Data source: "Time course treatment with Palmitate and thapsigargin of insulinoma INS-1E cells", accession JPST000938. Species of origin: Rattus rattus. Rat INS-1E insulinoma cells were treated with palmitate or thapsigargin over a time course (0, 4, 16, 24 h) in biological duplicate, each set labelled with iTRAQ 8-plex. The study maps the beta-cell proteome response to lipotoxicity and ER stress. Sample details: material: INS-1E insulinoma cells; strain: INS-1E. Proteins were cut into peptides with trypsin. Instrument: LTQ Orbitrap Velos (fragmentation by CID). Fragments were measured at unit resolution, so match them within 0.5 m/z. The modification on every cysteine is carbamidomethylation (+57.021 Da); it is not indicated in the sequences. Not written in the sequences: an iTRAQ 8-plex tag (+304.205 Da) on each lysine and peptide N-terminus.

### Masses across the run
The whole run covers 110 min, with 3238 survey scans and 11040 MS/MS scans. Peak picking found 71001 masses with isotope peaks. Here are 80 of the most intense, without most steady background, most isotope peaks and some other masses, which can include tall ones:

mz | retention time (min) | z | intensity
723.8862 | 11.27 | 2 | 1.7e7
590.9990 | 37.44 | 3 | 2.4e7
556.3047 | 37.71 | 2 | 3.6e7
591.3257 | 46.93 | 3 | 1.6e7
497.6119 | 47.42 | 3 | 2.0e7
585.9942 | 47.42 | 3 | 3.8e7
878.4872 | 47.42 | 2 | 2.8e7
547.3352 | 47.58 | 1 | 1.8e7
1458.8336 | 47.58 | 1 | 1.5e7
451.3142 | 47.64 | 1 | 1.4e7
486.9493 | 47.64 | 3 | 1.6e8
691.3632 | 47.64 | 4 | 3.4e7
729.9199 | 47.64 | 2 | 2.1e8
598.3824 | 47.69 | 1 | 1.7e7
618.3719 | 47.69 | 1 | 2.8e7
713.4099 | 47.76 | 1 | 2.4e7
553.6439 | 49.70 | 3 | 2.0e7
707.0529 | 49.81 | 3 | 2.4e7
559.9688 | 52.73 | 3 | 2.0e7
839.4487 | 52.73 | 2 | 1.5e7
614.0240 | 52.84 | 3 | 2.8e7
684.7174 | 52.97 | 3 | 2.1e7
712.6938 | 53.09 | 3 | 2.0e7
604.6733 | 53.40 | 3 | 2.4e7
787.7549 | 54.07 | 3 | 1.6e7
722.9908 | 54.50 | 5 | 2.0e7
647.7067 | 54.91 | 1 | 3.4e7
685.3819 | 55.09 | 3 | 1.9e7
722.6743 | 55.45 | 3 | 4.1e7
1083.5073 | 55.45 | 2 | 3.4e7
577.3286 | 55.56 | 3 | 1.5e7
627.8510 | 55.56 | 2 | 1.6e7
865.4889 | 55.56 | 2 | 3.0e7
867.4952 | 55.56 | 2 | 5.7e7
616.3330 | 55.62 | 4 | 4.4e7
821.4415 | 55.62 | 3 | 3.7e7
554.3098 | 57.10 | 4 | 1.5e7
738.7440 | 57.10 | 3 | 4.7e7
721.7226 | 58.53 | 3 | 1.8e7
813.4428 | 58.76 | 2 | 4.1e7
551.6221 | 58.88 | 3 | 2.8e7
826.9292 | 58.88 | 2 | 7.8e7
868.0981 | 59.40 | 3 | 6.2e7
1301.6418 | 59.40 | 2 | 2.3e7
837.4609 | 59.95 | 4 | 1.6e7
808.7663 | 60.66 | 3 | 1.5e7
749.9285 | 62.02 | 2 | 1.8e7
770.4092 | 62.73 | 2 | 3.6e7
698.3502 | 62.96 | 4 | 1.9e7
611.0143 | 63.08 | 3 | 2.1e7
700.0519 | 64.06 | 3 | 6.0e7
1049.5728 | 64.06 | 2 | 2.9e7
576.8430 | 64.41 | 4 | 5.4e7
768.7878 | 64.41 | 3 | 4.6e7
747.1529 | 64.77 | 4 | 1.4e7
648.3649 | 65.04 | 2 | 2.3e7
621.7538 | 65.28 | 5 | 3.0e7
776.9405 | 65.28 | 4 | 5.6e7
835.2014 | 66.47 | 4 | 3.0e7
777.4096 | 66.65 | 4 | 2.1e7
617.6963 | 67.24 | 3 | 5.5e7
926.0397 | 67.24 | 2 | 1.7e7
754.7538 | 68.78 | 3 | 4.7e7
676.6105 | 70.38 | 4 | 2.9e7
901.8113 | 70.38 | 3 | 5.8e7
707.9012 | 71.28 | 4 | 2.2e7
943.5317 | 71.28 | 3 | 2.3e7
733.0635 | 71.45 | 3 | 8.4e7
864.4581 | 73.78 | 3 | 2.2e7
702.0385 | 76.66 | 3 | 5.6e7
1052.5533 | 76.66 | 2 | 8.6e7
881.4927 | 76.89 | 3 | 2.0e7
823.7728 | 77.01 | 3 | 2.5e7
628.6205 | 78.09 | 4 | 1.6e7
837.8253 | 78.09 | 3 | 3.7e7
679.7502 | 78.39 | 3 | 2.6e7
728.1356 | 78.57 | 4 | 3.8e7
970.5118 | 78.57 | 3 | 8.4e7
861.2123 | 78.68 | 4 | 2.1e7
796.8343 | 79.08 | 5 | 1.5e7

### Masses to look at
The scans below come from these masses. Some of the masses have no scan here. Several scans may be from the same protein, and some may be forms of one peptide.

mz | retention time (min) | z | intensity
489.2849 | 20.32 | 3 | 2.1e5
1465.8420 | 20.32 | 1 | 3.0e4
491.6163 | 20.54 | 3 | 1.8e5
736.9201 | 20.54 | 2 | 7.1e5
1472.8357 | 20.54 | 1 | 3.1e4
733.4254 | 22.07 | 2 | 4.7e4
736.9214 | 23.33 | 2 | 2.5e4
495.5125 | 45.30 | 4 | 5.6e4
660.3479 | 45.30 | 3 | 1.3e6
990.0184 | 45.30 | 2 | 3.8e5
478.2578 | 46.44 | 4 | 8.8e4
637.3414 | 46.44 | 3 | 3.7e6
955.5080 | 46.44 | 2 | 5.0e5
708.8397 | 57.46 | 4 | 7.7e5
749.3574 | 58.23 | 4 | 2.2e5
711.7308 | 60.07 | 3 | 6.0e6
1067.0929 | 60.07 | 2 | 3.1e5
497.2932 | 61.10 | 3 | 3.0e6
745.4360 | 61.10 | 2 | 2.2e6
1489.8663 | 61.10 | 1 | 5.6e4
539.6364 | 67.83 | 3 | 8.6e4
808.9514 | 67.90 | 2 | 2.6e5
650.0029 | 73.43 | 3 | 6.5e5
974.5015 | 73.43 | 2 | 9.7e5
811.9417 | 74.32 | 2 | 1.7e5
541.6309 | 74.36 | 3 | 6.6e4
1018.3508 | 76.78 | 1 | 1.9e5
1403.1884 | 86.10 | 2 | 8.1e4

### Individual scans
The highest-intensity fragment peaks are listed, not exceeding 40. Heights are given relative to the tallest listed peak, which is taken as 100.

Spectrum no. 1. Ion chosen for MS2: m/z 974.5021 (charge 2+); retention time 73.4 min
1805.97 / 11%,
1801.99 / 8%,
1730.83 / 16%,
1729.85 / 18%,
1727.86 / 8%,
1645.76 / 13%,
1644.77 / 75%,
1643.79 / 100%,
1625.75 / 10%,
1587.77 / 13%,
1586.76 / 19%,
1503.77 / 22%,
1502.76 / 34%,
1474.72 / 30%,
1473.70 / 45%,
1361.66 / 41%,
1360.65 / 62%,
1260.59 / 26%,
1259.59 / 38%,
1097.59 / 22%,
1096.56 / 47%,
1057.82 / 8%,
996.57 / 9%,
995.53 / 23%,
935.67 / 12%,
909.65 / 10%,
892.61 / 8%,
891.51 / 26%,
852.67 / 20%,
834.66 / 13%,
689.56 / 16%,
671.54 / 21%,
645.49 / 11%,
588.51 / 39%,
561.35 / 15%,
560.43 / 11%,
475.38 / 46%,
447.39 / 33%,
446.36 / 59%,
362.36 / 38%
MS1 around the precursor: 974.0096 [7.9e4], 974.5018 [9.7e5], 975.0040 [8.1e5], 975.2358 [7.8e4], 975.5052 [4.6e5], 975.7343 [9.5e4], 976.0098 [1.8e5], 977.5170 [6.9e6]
Fragment assignments:
* 446.36 = y4
* 561.35 = y5 +D
* 995.53 = y8 +SW(diox)E
* 1096.56 = y9 +T
* 1259.59 = y10 +Y
* 1360.65 = y11 +T
* 1473.70 = y12 +L
* 1586.76 = y13 +L
* 362.36 = b1 +G
* 475.38 = b2 +L
* 588.51 = b3 +L
* 689.56 = b4 +T
* 852.67 = b5 +Y
* 1502.76 = b10
* 891.51 = y7-17
* 671.54 = b4-18
* 834.66 = b5-18
* 935.67 = b6-18
* 560.43 = a3
* 892.61 = y7-17+i
* 996.57 = y8+i
* 1097.59 = y9+i
* 1260.59 = y10+i
* 1361.66 = y11+i
* 1474.72 = y12+i
* 1503.77 = b10+i
* 1587.77 = y13+i
Proposed peptide: GLLTYTSW(diox)EDALSR
Probability correct: 0.85
Competing matches: another sequence or form, probability 0.15

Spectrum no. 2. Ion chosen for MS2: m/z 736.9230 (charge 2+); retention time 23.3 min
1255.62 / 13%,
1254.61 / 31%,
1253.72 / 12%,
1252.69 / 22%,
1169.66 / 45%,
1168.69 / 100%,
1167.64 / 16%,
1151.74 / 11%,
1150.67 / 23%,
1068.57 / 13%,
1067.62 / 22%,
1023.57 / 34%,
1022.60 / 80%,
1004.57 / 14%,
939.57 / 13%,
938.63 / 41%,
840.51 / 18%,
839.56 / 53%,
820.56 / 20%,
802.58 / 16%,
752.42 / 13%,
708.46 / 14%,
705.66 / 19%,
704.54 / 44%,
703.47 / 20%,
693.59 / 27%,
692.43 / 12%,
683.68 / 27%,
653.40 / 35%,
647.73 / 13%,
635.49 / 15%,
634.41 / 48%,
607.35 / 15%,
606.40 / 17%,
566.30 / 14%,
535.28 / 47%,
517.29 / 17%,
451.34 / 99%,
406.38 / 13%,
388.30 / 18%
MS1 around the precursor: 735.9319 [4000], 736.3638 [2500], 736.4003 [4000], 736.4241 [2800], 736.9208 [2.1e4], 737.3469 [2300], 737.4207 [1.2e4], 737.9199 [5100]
Fragment assignments:
* 451.34 = y1 +K
* 566.30 = y2 +D
* 653.40 = y3 +S
* 752.42 = y4 +V
* 839.56 = y5 +S
* 938.63 = y6 +V
* 1067.62 = y7 +E
* 406.38 = b1 +T
* 535.28 = b2 +E
* 634.41 = b3 +V
* 820.56 = b5 +SV
* 1022.60 = b7 +SD
* 517.29 = b2-18
* 703.47 = b4-18
* 802.58 = b5-18
* 1004.57 = b7-18
* 606.40 = a3
* 635.49 = b3+i
* 840.51 = y5+i
* 939.57 = y6+i
* 1023.57 = b7+i
* 1068.57 = y7+i
Proposed peptide: TEVSVSDK
Probability correct: 0.99

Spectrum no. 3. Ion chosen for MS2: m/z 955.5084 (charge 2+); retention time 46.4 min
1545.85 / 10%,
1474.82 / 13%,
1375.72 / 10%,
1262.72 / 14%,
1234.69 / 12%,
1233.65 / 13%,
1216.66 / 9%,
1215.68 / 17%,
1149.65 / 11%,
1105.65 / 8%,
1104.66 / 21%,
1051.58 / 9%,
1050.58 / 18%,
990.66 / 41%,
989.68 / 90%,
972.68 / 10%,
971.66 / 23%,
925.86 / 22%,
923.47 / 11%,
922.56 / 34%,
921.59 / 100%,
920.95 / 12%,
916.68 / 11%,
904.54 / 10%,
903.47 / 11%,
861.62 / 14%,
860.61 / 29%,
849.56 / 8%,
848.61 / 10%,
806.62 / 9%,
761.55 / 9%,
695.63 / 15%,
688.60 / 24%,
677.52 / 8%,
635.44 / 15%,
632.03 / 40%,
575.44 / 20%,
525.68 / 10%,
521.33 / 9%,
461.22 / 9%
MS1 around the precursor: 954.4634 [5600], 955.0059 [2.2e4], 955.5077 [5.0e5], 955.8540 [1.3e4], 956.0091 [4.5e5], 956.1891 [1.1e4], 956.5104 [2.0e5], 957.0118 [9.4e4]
Fragment assignments:
* 761.55 = y7
* 860.61 = y8 +V
* 989.68 = y9 +E
* 1104.66 = y10 +D
* 1233.65 = y11 +E
* 695.63 = y12^2 +R
* 521.33 = b2 +SE
* 677.52 = b3 +R
* 806.62 = b4 +E
* 921.59 = b5 +D
* 1050.58 = b6 +E
* 1149.65 = b7 +V
* 575.44 = b7^2
* 1262.72 = b8 +L
* 632.03 = b8^2
* 1375.72 = b9 +L
* 688.60 = b9^2
* 1474.82 = b10 +V
* 971.66 = y9-18
* 1215.68 = y11-18
* 903.47 = b5-18
* 861.62 = y8+i
* 922.56 = b5+i
* 972.68 = y9-18+i
* 990.66 = y9+i
* 1051.58 = b6+i
* 1105.65 = y10+i
* 1234.69 = y11+i
Proposed peptide: SEREDEVLLVSSSR
Probability correct: 0.99

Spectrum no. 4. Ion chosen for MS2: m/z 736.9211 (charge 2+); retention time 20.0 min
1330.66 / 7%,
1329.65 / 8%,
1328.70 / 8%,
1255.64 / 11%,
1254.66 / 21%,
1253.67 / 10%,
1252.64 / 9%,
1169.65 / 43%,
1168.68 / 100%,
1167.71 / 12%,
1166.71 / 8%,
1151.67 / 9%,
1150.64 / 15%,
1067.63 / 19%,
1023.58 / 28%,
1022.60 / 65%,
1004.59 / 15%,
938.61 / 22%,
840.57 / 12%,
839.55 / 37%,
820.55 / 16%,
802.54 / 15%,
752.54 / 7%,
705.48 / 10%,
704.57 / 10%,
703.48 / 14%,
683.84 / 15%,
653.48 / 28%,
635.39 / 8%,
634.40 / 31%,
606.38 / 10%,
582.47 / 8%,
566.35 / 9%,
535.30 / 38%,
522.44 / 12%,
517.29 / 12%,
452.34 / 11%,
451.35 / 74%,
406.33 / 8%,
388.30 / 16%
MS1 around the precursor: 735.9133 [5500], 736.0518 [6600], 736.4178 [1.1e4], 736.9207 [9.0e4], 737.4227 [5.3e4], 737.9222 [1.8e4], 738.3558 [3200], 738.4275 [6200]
The same precursor as scan 2, but 3 min earlier. Recurring here: that scan's b7, y1, y2, y3, y4, y5, y6 and y7.
Fragment assignments:
* 451.35 = y1 +K
* 566.35 = y2 +D
* 653.48 = y3 +S
* 752.54 = y4 +V
* 839.55 = y5 +S
* 938.61 = y6 +V
* 1067.63 = y7 +E
* 406.33 = b1 +T
* 535.30 = b2 +E
* 634.40 = b3 +V
* 820.55 = b5 +SV
* 1022.60 = b7 +SD
* 517.29 = b2-18
* 703.48 = b4-18
* 802.54 = b5-18
* 1004.59 = b7-18
* 606.38 = a3
* 452.34 = y1+i
* 840.57 = y5+i
* 1023.58 = b7+i
Proposed peptide: TEVSVSDK
Probability correct: 0.99

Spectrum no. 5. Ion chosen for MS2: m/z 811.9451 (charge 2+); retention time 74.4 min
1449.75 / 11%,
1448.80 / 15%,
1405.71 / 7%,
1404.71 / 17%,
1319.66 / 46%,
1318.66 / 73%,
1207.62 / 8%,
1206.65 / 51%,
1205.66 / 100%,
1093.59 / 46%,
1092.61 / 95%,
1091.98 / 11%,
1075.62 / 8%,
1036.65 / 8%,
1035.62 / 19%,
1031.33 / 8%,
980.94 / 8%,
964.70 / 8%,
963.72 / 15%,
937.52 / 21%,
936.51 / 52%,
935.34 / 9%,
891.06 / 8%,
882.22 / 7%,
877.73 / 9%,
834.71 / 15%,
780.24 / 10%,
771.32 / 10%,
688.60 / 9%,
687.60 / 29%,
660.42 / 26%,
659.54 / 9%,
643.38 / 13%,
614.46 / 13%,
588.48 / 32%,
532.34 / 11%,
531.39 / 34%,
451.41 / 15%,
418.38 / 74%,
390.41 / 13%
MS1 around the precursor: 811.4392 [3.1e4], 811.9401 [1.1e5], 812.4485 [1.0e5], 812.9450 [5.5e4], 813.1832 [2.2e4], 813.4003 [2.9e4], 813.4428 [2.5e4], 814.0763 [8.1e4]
Fragment assignments:
* 532.34 = y4
* 660.42 = y5 +Q
* 936.51 = y7 +FE
* 1035.62 = y8 +V
* 1092.61 = y9 +G
* 1205.66 = y10 +L
* 531.39 = b2 +LL
* 588.48 = b3 +G
* 687.60 = b4 +V
* 834.71 = b5 +F
* 963.72 = b6 +E
* 1448.80 = b10
* 643.38 = y5-17
* 1075.62 = y9-17
* 390.41 = a1
* 659.54 = a4
* 418.38 = b1 or y3
* 688.60 = b4+i
* 937.52 = y7+i
* 964.70 = b6+i
* 1036.65 = y8+i
* 1093.59 = y9+i
* 1206.65 = y10+i
* 1449.75 = b10+i
Proposed peptide: LLGVFEQNQDR
Probability correct: 0.99

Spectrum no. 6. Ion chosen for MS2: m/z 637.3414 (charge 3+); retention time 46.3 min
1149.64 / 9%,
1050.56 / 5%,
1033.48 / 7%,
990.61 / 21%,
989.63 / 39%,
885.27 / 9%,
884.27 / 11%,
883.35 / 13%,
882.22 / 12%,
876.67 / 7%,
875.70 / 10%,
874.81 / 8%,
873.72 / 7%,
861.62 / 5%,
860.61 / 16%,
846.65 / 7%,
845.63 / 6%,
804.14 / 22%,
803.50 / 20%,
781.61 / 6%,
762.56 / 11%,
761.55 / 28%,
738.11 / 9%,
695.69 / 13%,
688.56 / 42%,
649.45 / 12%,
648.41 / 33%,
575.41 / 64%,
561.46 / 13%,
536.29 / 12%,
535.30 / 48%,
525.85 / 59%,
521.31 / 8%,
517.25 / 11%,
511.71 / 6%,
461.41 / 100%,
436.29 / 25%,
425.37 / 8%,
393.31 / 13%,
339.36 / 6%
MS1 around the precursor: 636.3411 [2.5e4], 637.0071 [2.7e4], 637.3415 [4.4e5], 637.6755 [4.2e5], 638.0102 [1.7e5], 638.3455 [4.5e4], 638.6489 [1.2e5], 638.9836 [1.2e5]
The same neutral mass as scan 3, at another charge and at about the same time. The peaks in common include scan 3's b6, b7, b7^2, b9^2, y7, y8, y9 and y12^2.
Fragment assignments:
* 436.29 = y4
* 535.30 = y5 +V
* 648.41 = y6 +L
* 761.55 = y7 +L
* 860.61 = y8 +V
* 989.63 = y9 +E
* 695.69 = y12^2 +RED
* 521.31 = b2 +SE
* 339.36 = b3^2 +R
* 461.41 = b5^2 +ED
* 1050.56 = b6 +E
* 525.85 = b6^2
* 1149.64 = b7 +V
* 575.41 = b7^2
* 688.56 = b9^2 +LL
* 738.11 = b10^2 +V
* 781.61 = b11^2 +S
* 1033.48 = b6-17
* 536.29 = y5+i
* 762.56 = y7+i
* 861.62 = y8+i
* 990.61 = y9+i
Proposed peptide: SEREDEVLLVSSSR
Probability correct: 0.99

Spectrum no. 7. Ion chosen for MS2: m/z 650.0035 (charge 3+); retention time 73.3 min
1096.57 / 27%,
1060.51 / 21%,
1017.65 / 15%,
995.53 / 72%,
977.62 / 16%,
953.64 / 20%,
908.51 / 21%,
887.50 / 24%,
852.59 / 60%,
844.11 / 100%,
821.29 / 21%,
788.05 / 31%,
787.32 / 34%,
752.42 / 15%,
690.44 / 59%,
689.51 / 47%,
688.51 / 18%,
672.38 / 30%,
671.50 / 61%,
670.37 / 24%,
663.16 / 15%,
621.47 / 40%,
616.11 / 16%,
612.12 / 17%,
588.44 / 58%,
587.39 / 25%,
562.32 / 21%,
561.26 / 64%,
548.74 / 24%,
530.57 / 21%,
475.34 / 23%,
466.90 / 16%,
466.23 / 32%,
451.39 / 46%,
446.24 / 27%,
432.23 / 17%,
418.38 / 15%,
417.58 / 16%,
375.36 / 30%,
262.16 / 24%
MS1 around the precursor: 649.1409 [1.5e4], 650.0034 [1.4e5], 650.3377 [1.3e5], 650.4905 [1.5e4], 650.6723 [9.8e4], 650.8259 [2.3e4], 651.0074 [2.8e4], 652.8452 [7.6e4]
The same neutral mass as scan 1, at another charge and at about the same time. The peaks in common include that scan's b2, b3, b4, b5, y4, y5, y8 and y9.
Fragment assignments:
* 262.16 = y2 +SR
* 375.36 = y3 +L
* 446.24 = y4 +A
* 561.26 = y5 +D
* 690.44 = y6 +E
* 908.51 = y7 +W(diox)
* 995.53 = y8 +S
* 1096.57 = y9 +T
* 548.74 = y9^2
* 475.34 = b2 +GL
* 588.44 = b3 +L
* 689.51 = b4 +T
* 852.59 = b5 +Y
* 953.64 = b6 +T
* 787.32 = b11^2
* 844.11 = b12^2 +L
* 887.50 = b13^2 +S
* 671.50 = b4-18
* 562.32 = y5+i
* 672.38 = b4-18+i
Proposed peptide: GLLTYTSW(diox)EDALSR
Probability correct: 0.90

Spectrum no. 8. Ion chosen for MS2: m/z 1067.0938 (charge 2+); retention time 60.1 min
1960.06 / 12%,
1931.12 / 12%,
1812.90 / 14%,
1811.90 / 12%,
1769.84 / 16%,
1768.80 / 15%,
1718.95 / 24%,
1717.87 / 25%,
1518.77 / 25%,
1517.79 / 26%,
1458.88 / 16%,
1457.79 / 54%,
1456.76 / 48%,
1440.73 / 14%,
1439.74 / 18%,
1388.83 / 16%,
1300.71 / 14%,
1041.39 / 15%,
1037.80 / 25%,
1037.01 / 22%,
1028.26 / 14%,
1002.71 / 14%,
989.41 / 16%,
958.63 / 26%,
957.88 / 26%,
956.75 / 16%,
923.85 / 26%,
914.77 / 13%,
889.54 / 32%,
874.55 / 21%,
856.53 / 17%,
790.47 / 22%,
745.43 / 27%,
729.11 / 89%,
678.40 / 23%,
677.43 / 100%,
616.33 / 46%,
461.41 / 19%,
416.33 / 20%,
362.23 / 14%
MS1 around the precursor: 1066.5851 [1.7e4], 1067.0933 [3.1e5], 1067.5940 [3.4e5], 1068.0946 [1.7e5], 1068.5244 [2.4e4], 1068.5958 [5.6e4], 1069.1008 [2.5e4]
Fragment assignments:
* 416.33 = y3 +QIR
* 616.33 = y5 +AE
* 745.43 = y6 +E
* 874.55 = y7 +E
* 1456.76 = y12
* 729.11 = y12^2
* 362.23 = b1 +G
* 461.41 = b2 +V
* 677.43 = b4 +TD
* 790.47 = b5 +I
* 889.54 = b6 +V
* 1002.71 = b7 +I
* 1388.83 = b10 +TRE
* 1517.79 = b11 +E
* 1717.87 = b13 +AE
* 856.53 = y7-18
* 1439.74 = y12-17
* 1931.12 = a15
* 678.40 = b4+i
* 1440.73 = y12-17+i
* 1457.79 = y12+i
* 1518.77 = b11+i
* 1718.95 = b13+i
Proposed peptide: GVTDIVITREEAEQIR
Probability correct: 0.99

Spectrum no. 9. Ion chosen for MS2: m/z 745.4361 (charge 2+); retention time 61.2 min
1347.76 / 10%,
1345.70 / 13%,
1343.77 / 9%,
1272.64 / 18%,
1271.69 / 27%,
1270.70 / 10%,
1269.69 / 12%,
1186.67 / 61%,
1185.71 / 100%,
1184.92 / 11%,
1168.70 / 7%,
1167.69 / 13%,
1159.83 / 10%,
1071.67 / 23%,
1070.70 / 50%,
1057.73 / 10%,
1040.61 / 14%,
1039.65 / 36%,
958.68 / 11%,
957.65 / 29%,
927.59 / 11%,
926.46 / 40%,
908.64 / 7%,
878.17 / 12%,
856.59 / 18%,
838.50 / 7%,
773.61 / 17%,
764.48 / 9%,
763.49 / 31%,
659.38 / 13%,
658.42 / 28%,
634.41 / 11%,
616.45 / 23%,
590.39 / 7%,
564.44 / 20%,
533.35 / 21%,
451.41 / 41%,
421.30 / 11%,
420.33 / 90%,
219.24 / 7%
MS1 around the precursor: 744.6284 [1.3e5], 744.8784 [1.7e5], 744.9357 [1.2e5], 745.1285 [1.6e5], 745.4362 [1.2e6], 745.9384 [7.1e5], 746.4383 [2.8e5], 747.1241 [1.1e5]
Fragment assignments:
* 451.41 = y1 +K
* 564.44 = y2 +L
* 856.59 = y4 +EY
* 957.65 = y5 +T
* 1070.70 = y6 +L
* 420.33 = b1 +D
* 533.35 = b2 +L
* 634.41 = b3 +T
* 763.49 = b4 +E
* 926.46 = b5 +Y
* 1039.65 = b6 +L
* 838.50 = y4-18
* 616.45 = b3-18
* 908.64 = b5-18
* 421.30 = b1+i
* 764.48 = b4+i
* 927.59 = b5+i
* 958.68 = y5+i
* 1040.61 = b6+i
* 1071.67 = y6+i
Proposed peptide: DLTEYLK
Probability correct: 0.99

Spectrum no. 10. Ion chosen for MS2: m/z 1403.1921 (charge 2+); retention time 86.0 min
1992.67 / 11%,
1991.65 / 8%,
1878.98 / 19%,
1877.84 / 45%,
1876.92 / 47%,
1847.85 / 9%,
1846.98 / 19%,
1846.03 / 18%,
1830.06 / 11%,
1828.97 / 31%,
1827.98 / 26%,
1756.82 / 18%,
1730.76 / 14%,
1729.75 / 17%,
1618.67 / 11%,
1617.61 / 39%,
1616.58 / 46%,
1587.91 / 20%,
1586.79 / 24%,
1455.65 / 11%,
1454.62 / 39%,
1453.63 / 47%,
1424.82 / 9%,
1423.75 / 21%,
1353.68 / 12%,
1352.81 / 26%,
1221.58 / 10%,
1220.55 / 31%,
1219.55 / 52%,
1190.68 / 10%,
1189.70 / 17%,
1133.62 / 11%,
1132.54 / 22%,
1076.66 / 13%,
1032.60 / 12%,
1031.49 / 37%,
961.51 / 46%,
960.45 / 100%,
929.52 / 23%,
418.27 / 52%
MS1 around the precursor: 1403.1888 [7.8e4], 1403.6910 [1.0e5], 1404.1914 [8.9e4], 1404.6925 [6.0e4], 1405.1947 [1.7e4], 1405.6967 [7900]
Fragment assignments:
* 960.45 = y7
* 1031.49 = y8 +A
* 1132.54 = y9 +T
* 1219.55 = y10 +S
* 1453.63 = y12 +AY
* 1616.58 = y13 +Y
* 1729.75 = y14 +L
* 1876.92 = y15 +F
* 418.27 = b1 +I
* 929.52 = b6
* 1076.66 = b7 +F
* 1189.70 = b8 +L
* 1352.81 = b9 +Y
* 1423.75 = b10 +A
* 1586.79 = b11 +Y
* 1846.03 = b14 +STA
* 1756.82 = b13-18
* 1827.98 = b14-18
* 961.51 = y7+i
* 1032.60 = y8+i
* 1133.62 = y9+i
* 1190.68 = b8+i
* 1220.55 = y10+i
* 1353.68 = b9+i
* 1424.82 = b10+i
* 1454.62 = y12+i
* 1587.91 = b11+i
* 1617.61 = y13+i
* 1730.76 = y14+i
* 1828.97 = b14-18+i
* 1846.98 = b14+i
* 1877.84 = y15+i
Proposed peptide: IPVEADFLYAYSTAPGYYSW(diox)R
Probability correct: 0.80
Competing matches: another sequence or form, probability 0.20

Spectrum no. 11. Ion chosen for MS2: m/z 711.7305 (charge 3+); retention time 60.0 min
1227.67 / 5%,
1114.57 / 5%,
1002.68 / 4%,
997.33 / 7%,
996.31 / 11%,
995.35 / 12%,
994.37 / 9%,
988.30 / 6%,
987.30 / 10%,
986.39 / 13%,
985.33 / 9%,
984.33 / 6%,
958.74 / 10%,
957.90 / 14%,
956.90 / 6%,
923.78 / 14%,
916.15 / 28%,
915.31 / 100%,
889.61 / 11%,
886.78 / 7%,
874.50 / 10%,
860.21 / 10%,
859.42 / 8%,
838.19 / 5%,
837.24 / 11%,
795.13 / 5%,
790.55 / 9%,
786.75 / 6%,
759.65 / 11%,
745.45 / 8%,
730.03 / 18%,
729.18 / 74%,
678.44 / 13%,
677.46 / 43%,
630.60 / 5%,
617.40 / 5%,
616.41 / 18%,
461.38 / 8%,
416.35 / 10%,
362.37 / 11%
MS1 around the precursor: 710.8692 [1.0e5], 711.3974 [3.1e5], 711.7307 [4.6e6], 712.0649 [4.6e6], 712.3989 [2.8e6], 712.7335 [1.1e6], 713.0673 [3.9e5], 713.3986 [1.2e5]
The same neutral mass as scan 8, in a different charge state and at about the same time. Shared peaks include that scan's b5, b6, b7, y3, y5, y6, y7 and y12^2.
Fragment assignments:
* 416.35 = y3 +QIR
* 616.41 = y5 +AE
* 745.45 = y6 +E
* 874.50 = y7 +E
* 729.18 = y12^2
* 837.24 = y14^2 +TD
* 886.78 = y15^2 +V
* 362.37 = b1 +G
* 461.38 = b2 +V
* 677.46 = b4 +TD
* 790.55 = b5 +I
* 889.61 = b6 +V
* 1002.68 = b7 +I
* 630.60 = b9^2 +TR
* 759.65 = b11^2 +EE
* 795.13 = b12^2 +A
* 859.42 = b13^2 +E
* 923.78 = b14^2 +Q
* 1114.57 = y9-17
* 1227.67 = y10-17
* 617.40 = y5+i
* 678.44 = b4+i
Proposed peptide: GVTDIVITREEAEQIR
Probability correct: 0.99

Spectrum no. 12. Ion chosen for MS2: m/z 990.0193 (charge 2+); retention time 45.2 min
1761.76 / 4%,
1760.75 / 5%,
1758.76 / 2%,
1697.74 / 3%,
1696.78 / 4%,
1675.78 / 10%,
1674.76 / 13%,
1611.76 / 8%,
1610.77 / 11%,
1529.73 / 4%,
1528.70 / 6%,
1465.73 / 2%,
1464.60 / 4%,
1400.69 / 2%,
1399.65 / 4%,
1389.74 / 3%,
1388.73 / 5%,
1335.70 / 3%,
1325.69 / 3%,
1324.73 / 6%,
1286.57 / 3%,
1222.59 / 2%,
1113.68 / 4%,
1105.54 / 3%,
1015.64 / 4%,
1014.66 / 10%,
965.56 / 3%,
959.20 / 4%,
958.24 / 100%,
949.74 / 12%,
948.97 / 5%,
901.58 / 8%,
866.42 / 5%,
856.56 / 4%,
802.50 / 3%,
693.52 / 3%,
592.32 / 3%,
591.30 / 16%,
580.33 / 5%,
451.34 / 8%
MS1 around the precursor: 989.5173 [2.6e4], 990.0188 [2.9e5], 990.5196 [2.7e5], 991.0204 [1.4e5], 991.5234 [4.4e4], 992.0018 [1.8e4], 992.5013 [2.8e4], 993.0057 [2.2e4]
Fragment assignments:
* 451.34 = y1 +K
* 580.33 = y2 +E
* 693.52 = y3 +I
* 856.56 = y4 +Y
* 1014.66 = y6 +GT
* 1113.68 = y7 +V
* 1388.73 = y9 +M(ox)Q
* 591.30 = b3 +GND
* 866.42 = b5 +M(ox)Q
* 965.56 = b6 +V
* 1286.57 = b9 +GTY
* 1399.65 = b10 +I
* 1528.70 = b11 +E
* 1105.54 = b8-18
* 592.32 = b3+i
* 1015.64 = y6+i
* 1389.74 = y9+i
* 1400.69 = b10+i
* 1529.73 = b11+i
Proposed peptide: GNDM(ox)QVGTYIEK
Probability correct: 0.99

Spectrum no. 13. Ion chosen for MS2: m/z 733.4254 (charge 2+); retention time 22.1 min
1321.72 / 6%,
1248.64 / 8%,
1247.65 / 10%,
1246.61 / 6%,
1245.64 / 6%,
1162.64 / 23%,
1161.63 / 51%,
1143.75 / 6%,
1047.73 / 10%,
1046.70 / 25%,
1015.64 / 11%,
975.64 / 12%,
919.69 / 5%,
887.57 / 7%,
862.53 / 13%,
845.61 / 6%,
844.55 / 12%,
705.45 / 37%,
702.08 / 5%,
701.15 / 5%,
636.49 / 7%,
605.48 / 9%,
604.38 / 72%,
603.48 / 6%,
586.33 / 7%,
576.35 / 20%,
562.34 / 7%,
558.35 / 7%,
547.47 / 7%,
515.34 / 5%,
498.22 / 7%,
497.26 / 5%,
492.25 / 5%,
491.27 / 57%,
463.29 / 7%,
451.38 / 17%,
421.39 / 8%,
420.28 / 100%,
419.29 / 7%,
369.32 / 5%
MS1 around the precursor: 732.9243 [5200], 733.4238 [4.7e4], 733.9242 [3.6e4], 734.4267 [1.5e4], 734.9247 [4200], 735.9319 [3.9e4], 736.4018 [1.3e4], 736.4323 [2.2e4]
Fragment assignments:
* 451.38 = y1 +K
* 636.49 = y3 +GQ
* 862.53 = y5 +EP
* 975.64 = y6 +L
* 1046.70 = y7 +A
* 420.28 = b1 +D
* 491.27 = b2 +A
* 604.38 = b3 +L
* 887.57 = b6 +EPG
* 1015.64 = b7 +Q
* 562.34 = y2-17
* 844.55 = y5-18
* 586.33 = b3-18
* 463.29 = a2
* 576.35 = a3
* 705.45 = a4
* 421.39 = b1+i
* 492.25 = b2+i
* 605.48 = b3+i
* 1047.73 = y7+i
Proposed peptide: DALEPGQK
Probability correct: 0.99

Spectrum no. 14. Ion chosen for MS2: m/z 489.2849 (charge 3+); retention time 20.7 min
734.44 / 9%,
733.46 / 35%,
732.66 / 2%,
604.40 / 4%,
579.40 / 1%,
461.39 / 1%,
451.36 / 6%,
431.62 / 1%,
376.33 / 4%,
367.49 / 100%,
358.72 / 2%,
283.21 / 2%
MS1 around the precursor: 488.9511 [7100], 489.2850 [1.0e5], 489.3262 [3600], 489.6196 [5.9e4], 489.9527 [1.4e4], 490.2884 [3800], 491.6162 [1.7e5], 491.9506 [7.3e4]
Fragment assignments:
* 451.36 = y1 +K
* 579.40 = y2 +Q
* 604.40 = b3 +DAL
* 367.49 = y4^2 or b4^2
* 733.46 = y4 or b4
Proposed peptide: DALEPGQK
Probability correct: 0.99

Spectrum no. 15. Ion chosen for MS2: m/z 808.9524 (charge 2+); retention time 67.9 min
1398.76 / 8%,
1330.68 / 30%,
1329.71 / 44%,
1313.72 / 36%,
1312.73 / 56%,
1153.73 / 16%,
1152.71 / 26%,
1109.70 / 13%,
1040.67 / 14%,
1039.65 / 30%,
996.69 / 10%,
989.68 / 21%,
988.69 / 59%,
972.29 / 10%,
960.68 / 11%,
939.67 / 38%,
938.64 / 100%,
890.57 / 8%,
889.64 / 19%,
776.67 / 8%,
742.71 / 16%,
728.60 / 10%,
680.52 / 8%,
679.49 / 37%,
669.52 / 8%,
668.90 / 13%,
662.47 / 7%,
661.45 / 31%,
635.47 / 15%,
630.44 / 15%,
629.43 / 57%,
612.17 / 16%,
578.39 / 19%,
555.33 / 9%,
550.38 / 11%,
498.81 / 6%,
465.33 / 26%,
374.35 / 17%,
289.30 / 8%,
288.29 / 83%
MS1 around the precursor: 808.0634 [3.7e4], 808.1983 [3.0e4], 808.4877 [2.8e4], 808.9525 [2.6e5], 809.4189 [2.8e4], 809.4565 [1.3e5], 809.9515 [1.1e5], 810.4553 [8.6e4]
Fragment assignments:
* 288.29 = y2 +LR
* 629.43 = y5 +PED
* 728.60 = y6 +V
* 938.64 = y8 +PL
* 1039.65 = y9 +T
* 1152.71 = y10 +L
* 465.33 = b1 +C
* 578.39 = b2 +L
* 679.49 = b3 +T
* 776.67 = b4 +P
* 889.64 = b5 +L
* 988.69 = b6 +V
* 1329.71 = b9 +PED
* 661.45 = b3-18
* 550.38 = a2
* 960.68 = a6
* 630.44 = y5+i
* 680.52 = b3+i
* 890.57 = b5+i
* 939.67 = y8+i
* 989.68 = b6+i
* 1040.67 = y9+i
* 1153.73 = y10+i
* 1330.68 = b9+i
Proposed peptide: CLTPLVPEDLR
Probability correct: 0.99

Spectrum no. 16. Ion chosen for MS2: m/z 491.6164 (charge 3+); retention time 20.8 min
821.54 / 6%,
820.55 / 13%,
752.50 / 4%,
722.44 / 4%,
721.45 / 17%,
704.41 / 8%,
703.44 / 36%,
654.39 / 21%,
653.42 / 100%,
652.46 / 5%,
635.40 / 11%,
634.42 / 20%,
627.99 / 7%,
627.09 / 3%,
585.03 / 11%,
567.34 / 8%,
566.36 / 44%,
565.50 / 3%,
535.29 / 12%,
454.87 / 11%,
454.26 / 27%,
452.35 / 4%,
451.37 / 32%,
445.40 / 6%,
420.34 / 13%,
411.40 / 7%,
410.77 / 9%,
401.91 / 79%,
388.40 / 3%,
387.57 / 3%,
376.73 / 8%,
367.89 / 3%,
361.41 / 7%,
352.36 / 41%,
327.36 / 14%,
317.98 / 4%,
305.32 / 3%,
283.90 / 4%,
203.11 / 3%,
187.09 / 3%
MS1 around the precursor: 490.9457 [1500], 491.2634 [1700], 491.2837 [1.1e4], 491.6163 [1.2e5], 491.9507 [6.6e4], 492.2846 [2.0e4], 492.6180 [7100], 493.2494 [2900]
The same neutral mass as scan 4, in a different charge state. The peaks in common include scan 4's b2, b3, b5, y1, y2, y3 and y4.
Fragment assignments:
* 451.37 = y1 +K
* 566.36 = y2 +D
* 283.90 = y2^2
* 653.42 = y3 +S
* 327.36 = y3^2
* 752.50 = y4 +V
* 376.73 = y4^2
* 420.34 = y5^2 +S
* 535.29 = b2 +TE
* 634.42 = b3 +V
* 721.45 = b4 +S
* 361.41 = b4^2
* 820.55 = b5 +V
* 410.77 = b5^2
* 454.26 = b6^2 +S
* 367.89 = y4-18^2
* 703.44 = b4-18
* 352.36 = b4-18^2
* 401.91 = b5-18^2
* 445.40 = b6-18^2
* 452.35 = y1+i
* 567.34 = y2+i
* 654.39 = y3+i
* 704.41 = b4-18+i
* 722.44 = b4+i
Proposed peptide: TEVSVSDK
Probability correct: 0.99

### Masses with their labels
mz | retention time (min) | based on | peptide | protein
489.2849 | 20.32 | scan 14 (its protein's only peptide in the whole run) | DALEPGQK | Aprt (rests on one peptide)
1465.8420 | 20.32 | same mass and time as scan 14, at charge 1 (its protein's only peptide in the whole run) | DALEPGQK | Aprt (rests on one peptide)
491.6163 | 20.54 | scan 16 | TEVSVSDK | Cmas
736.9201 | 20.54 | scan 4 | TEVSVSDK | Cmas
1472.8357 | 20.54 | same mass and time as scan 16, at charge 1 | TEVSVSDK | Cmas
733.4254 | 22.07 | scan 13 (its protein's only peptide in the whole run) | DALEPGQK | Aprt (rests on one peptide)
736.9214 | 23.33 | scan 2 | TEVSVSDK | Cmas
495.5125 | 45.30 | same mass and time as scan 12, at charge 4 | GNDM(ox)QVGTYIEK | Ndufs1
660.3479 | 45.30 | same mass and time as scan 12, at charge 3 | GNDM(ox)QVGTYIEK | Ndufs1
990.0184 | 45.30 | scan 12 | GNDM(ox)QVGTYIEK | Ndufs1
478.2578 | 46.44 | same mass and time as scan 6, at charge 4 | SEREDEVLLVSSSR | Nudt11
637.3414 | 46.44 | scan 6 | SEREDEVLLVSSSR | Nudt11
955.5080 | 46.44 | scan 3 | SEREDEVLLVSSSR | Nudt11
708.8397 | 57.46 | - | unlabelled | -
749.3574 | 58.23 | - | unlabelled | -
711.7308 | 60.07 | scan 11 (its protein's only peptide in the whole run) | GVTDIVITREEAEQIR | Ogfod3 (rests on one peptide)
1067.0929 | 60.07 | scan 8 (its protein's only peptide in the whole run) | GVTDIVITREEAEQIR | Ogfod3 (rests on one peptide)
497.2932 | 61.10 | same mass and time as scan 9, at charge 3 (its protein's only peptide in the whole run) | DLTEYLK | Pds5a (or a close relative) (rests on one peptide)
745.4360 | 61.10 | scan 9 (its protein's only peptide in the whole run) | DLTEYLK | Pds5a (or a close relative) (rests on one peptide)
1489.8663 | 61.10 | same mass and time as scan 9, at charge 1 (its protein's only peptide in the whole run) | DLTEYLK | Pds5a (or a close relative) (rests on one peptide)
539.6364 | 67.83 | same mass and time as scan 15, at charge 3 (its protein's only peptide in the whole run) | CLTPLVPEDLR | Rad21 (rests on one peptide)
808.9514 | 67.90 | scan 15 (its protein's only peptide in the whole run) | CLTPLVPEDLR | Rad21 (rests on one peptide)
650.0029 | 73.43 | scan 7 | GLLTYTSW(diox)EDALSR | Ndufs1
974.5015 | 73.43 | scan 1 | GLLTYTSW(diox)EDALSR | Ndufs1
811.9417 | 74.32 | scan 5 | LLGVFEQNQDR | Nudt11
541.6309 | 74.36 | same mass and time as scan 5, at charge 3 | LLGVFEQNQDR | Nudt11
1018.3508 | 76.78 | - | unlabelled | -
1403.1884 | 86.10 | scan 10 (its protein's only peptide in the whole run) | IPVEADFLYAYSTAPGYYSW(diox)R (uncertain) | Casp3, if the peptide is right (rests on one peptide)

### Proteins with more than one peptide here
- Scans 1, 7 and 12: 2 peptides of NADH-ubiquinone oxidoreductase 75 kDa subunit, mitochondrial (Ndufs1, Q66HF1, Rattus norvegicus). These scans cover residues 201-212 and 312-325 of its 727 residues.
- Scans 3, 5 and 6: 2 peptides of Diphosphoinositol polyphosphate phosphohydrolase 3-alpha (Nudt11, D3ZYH3, Rattus norvegicus). These scans cover residues 27-40 and 79-89 of its 164 residues.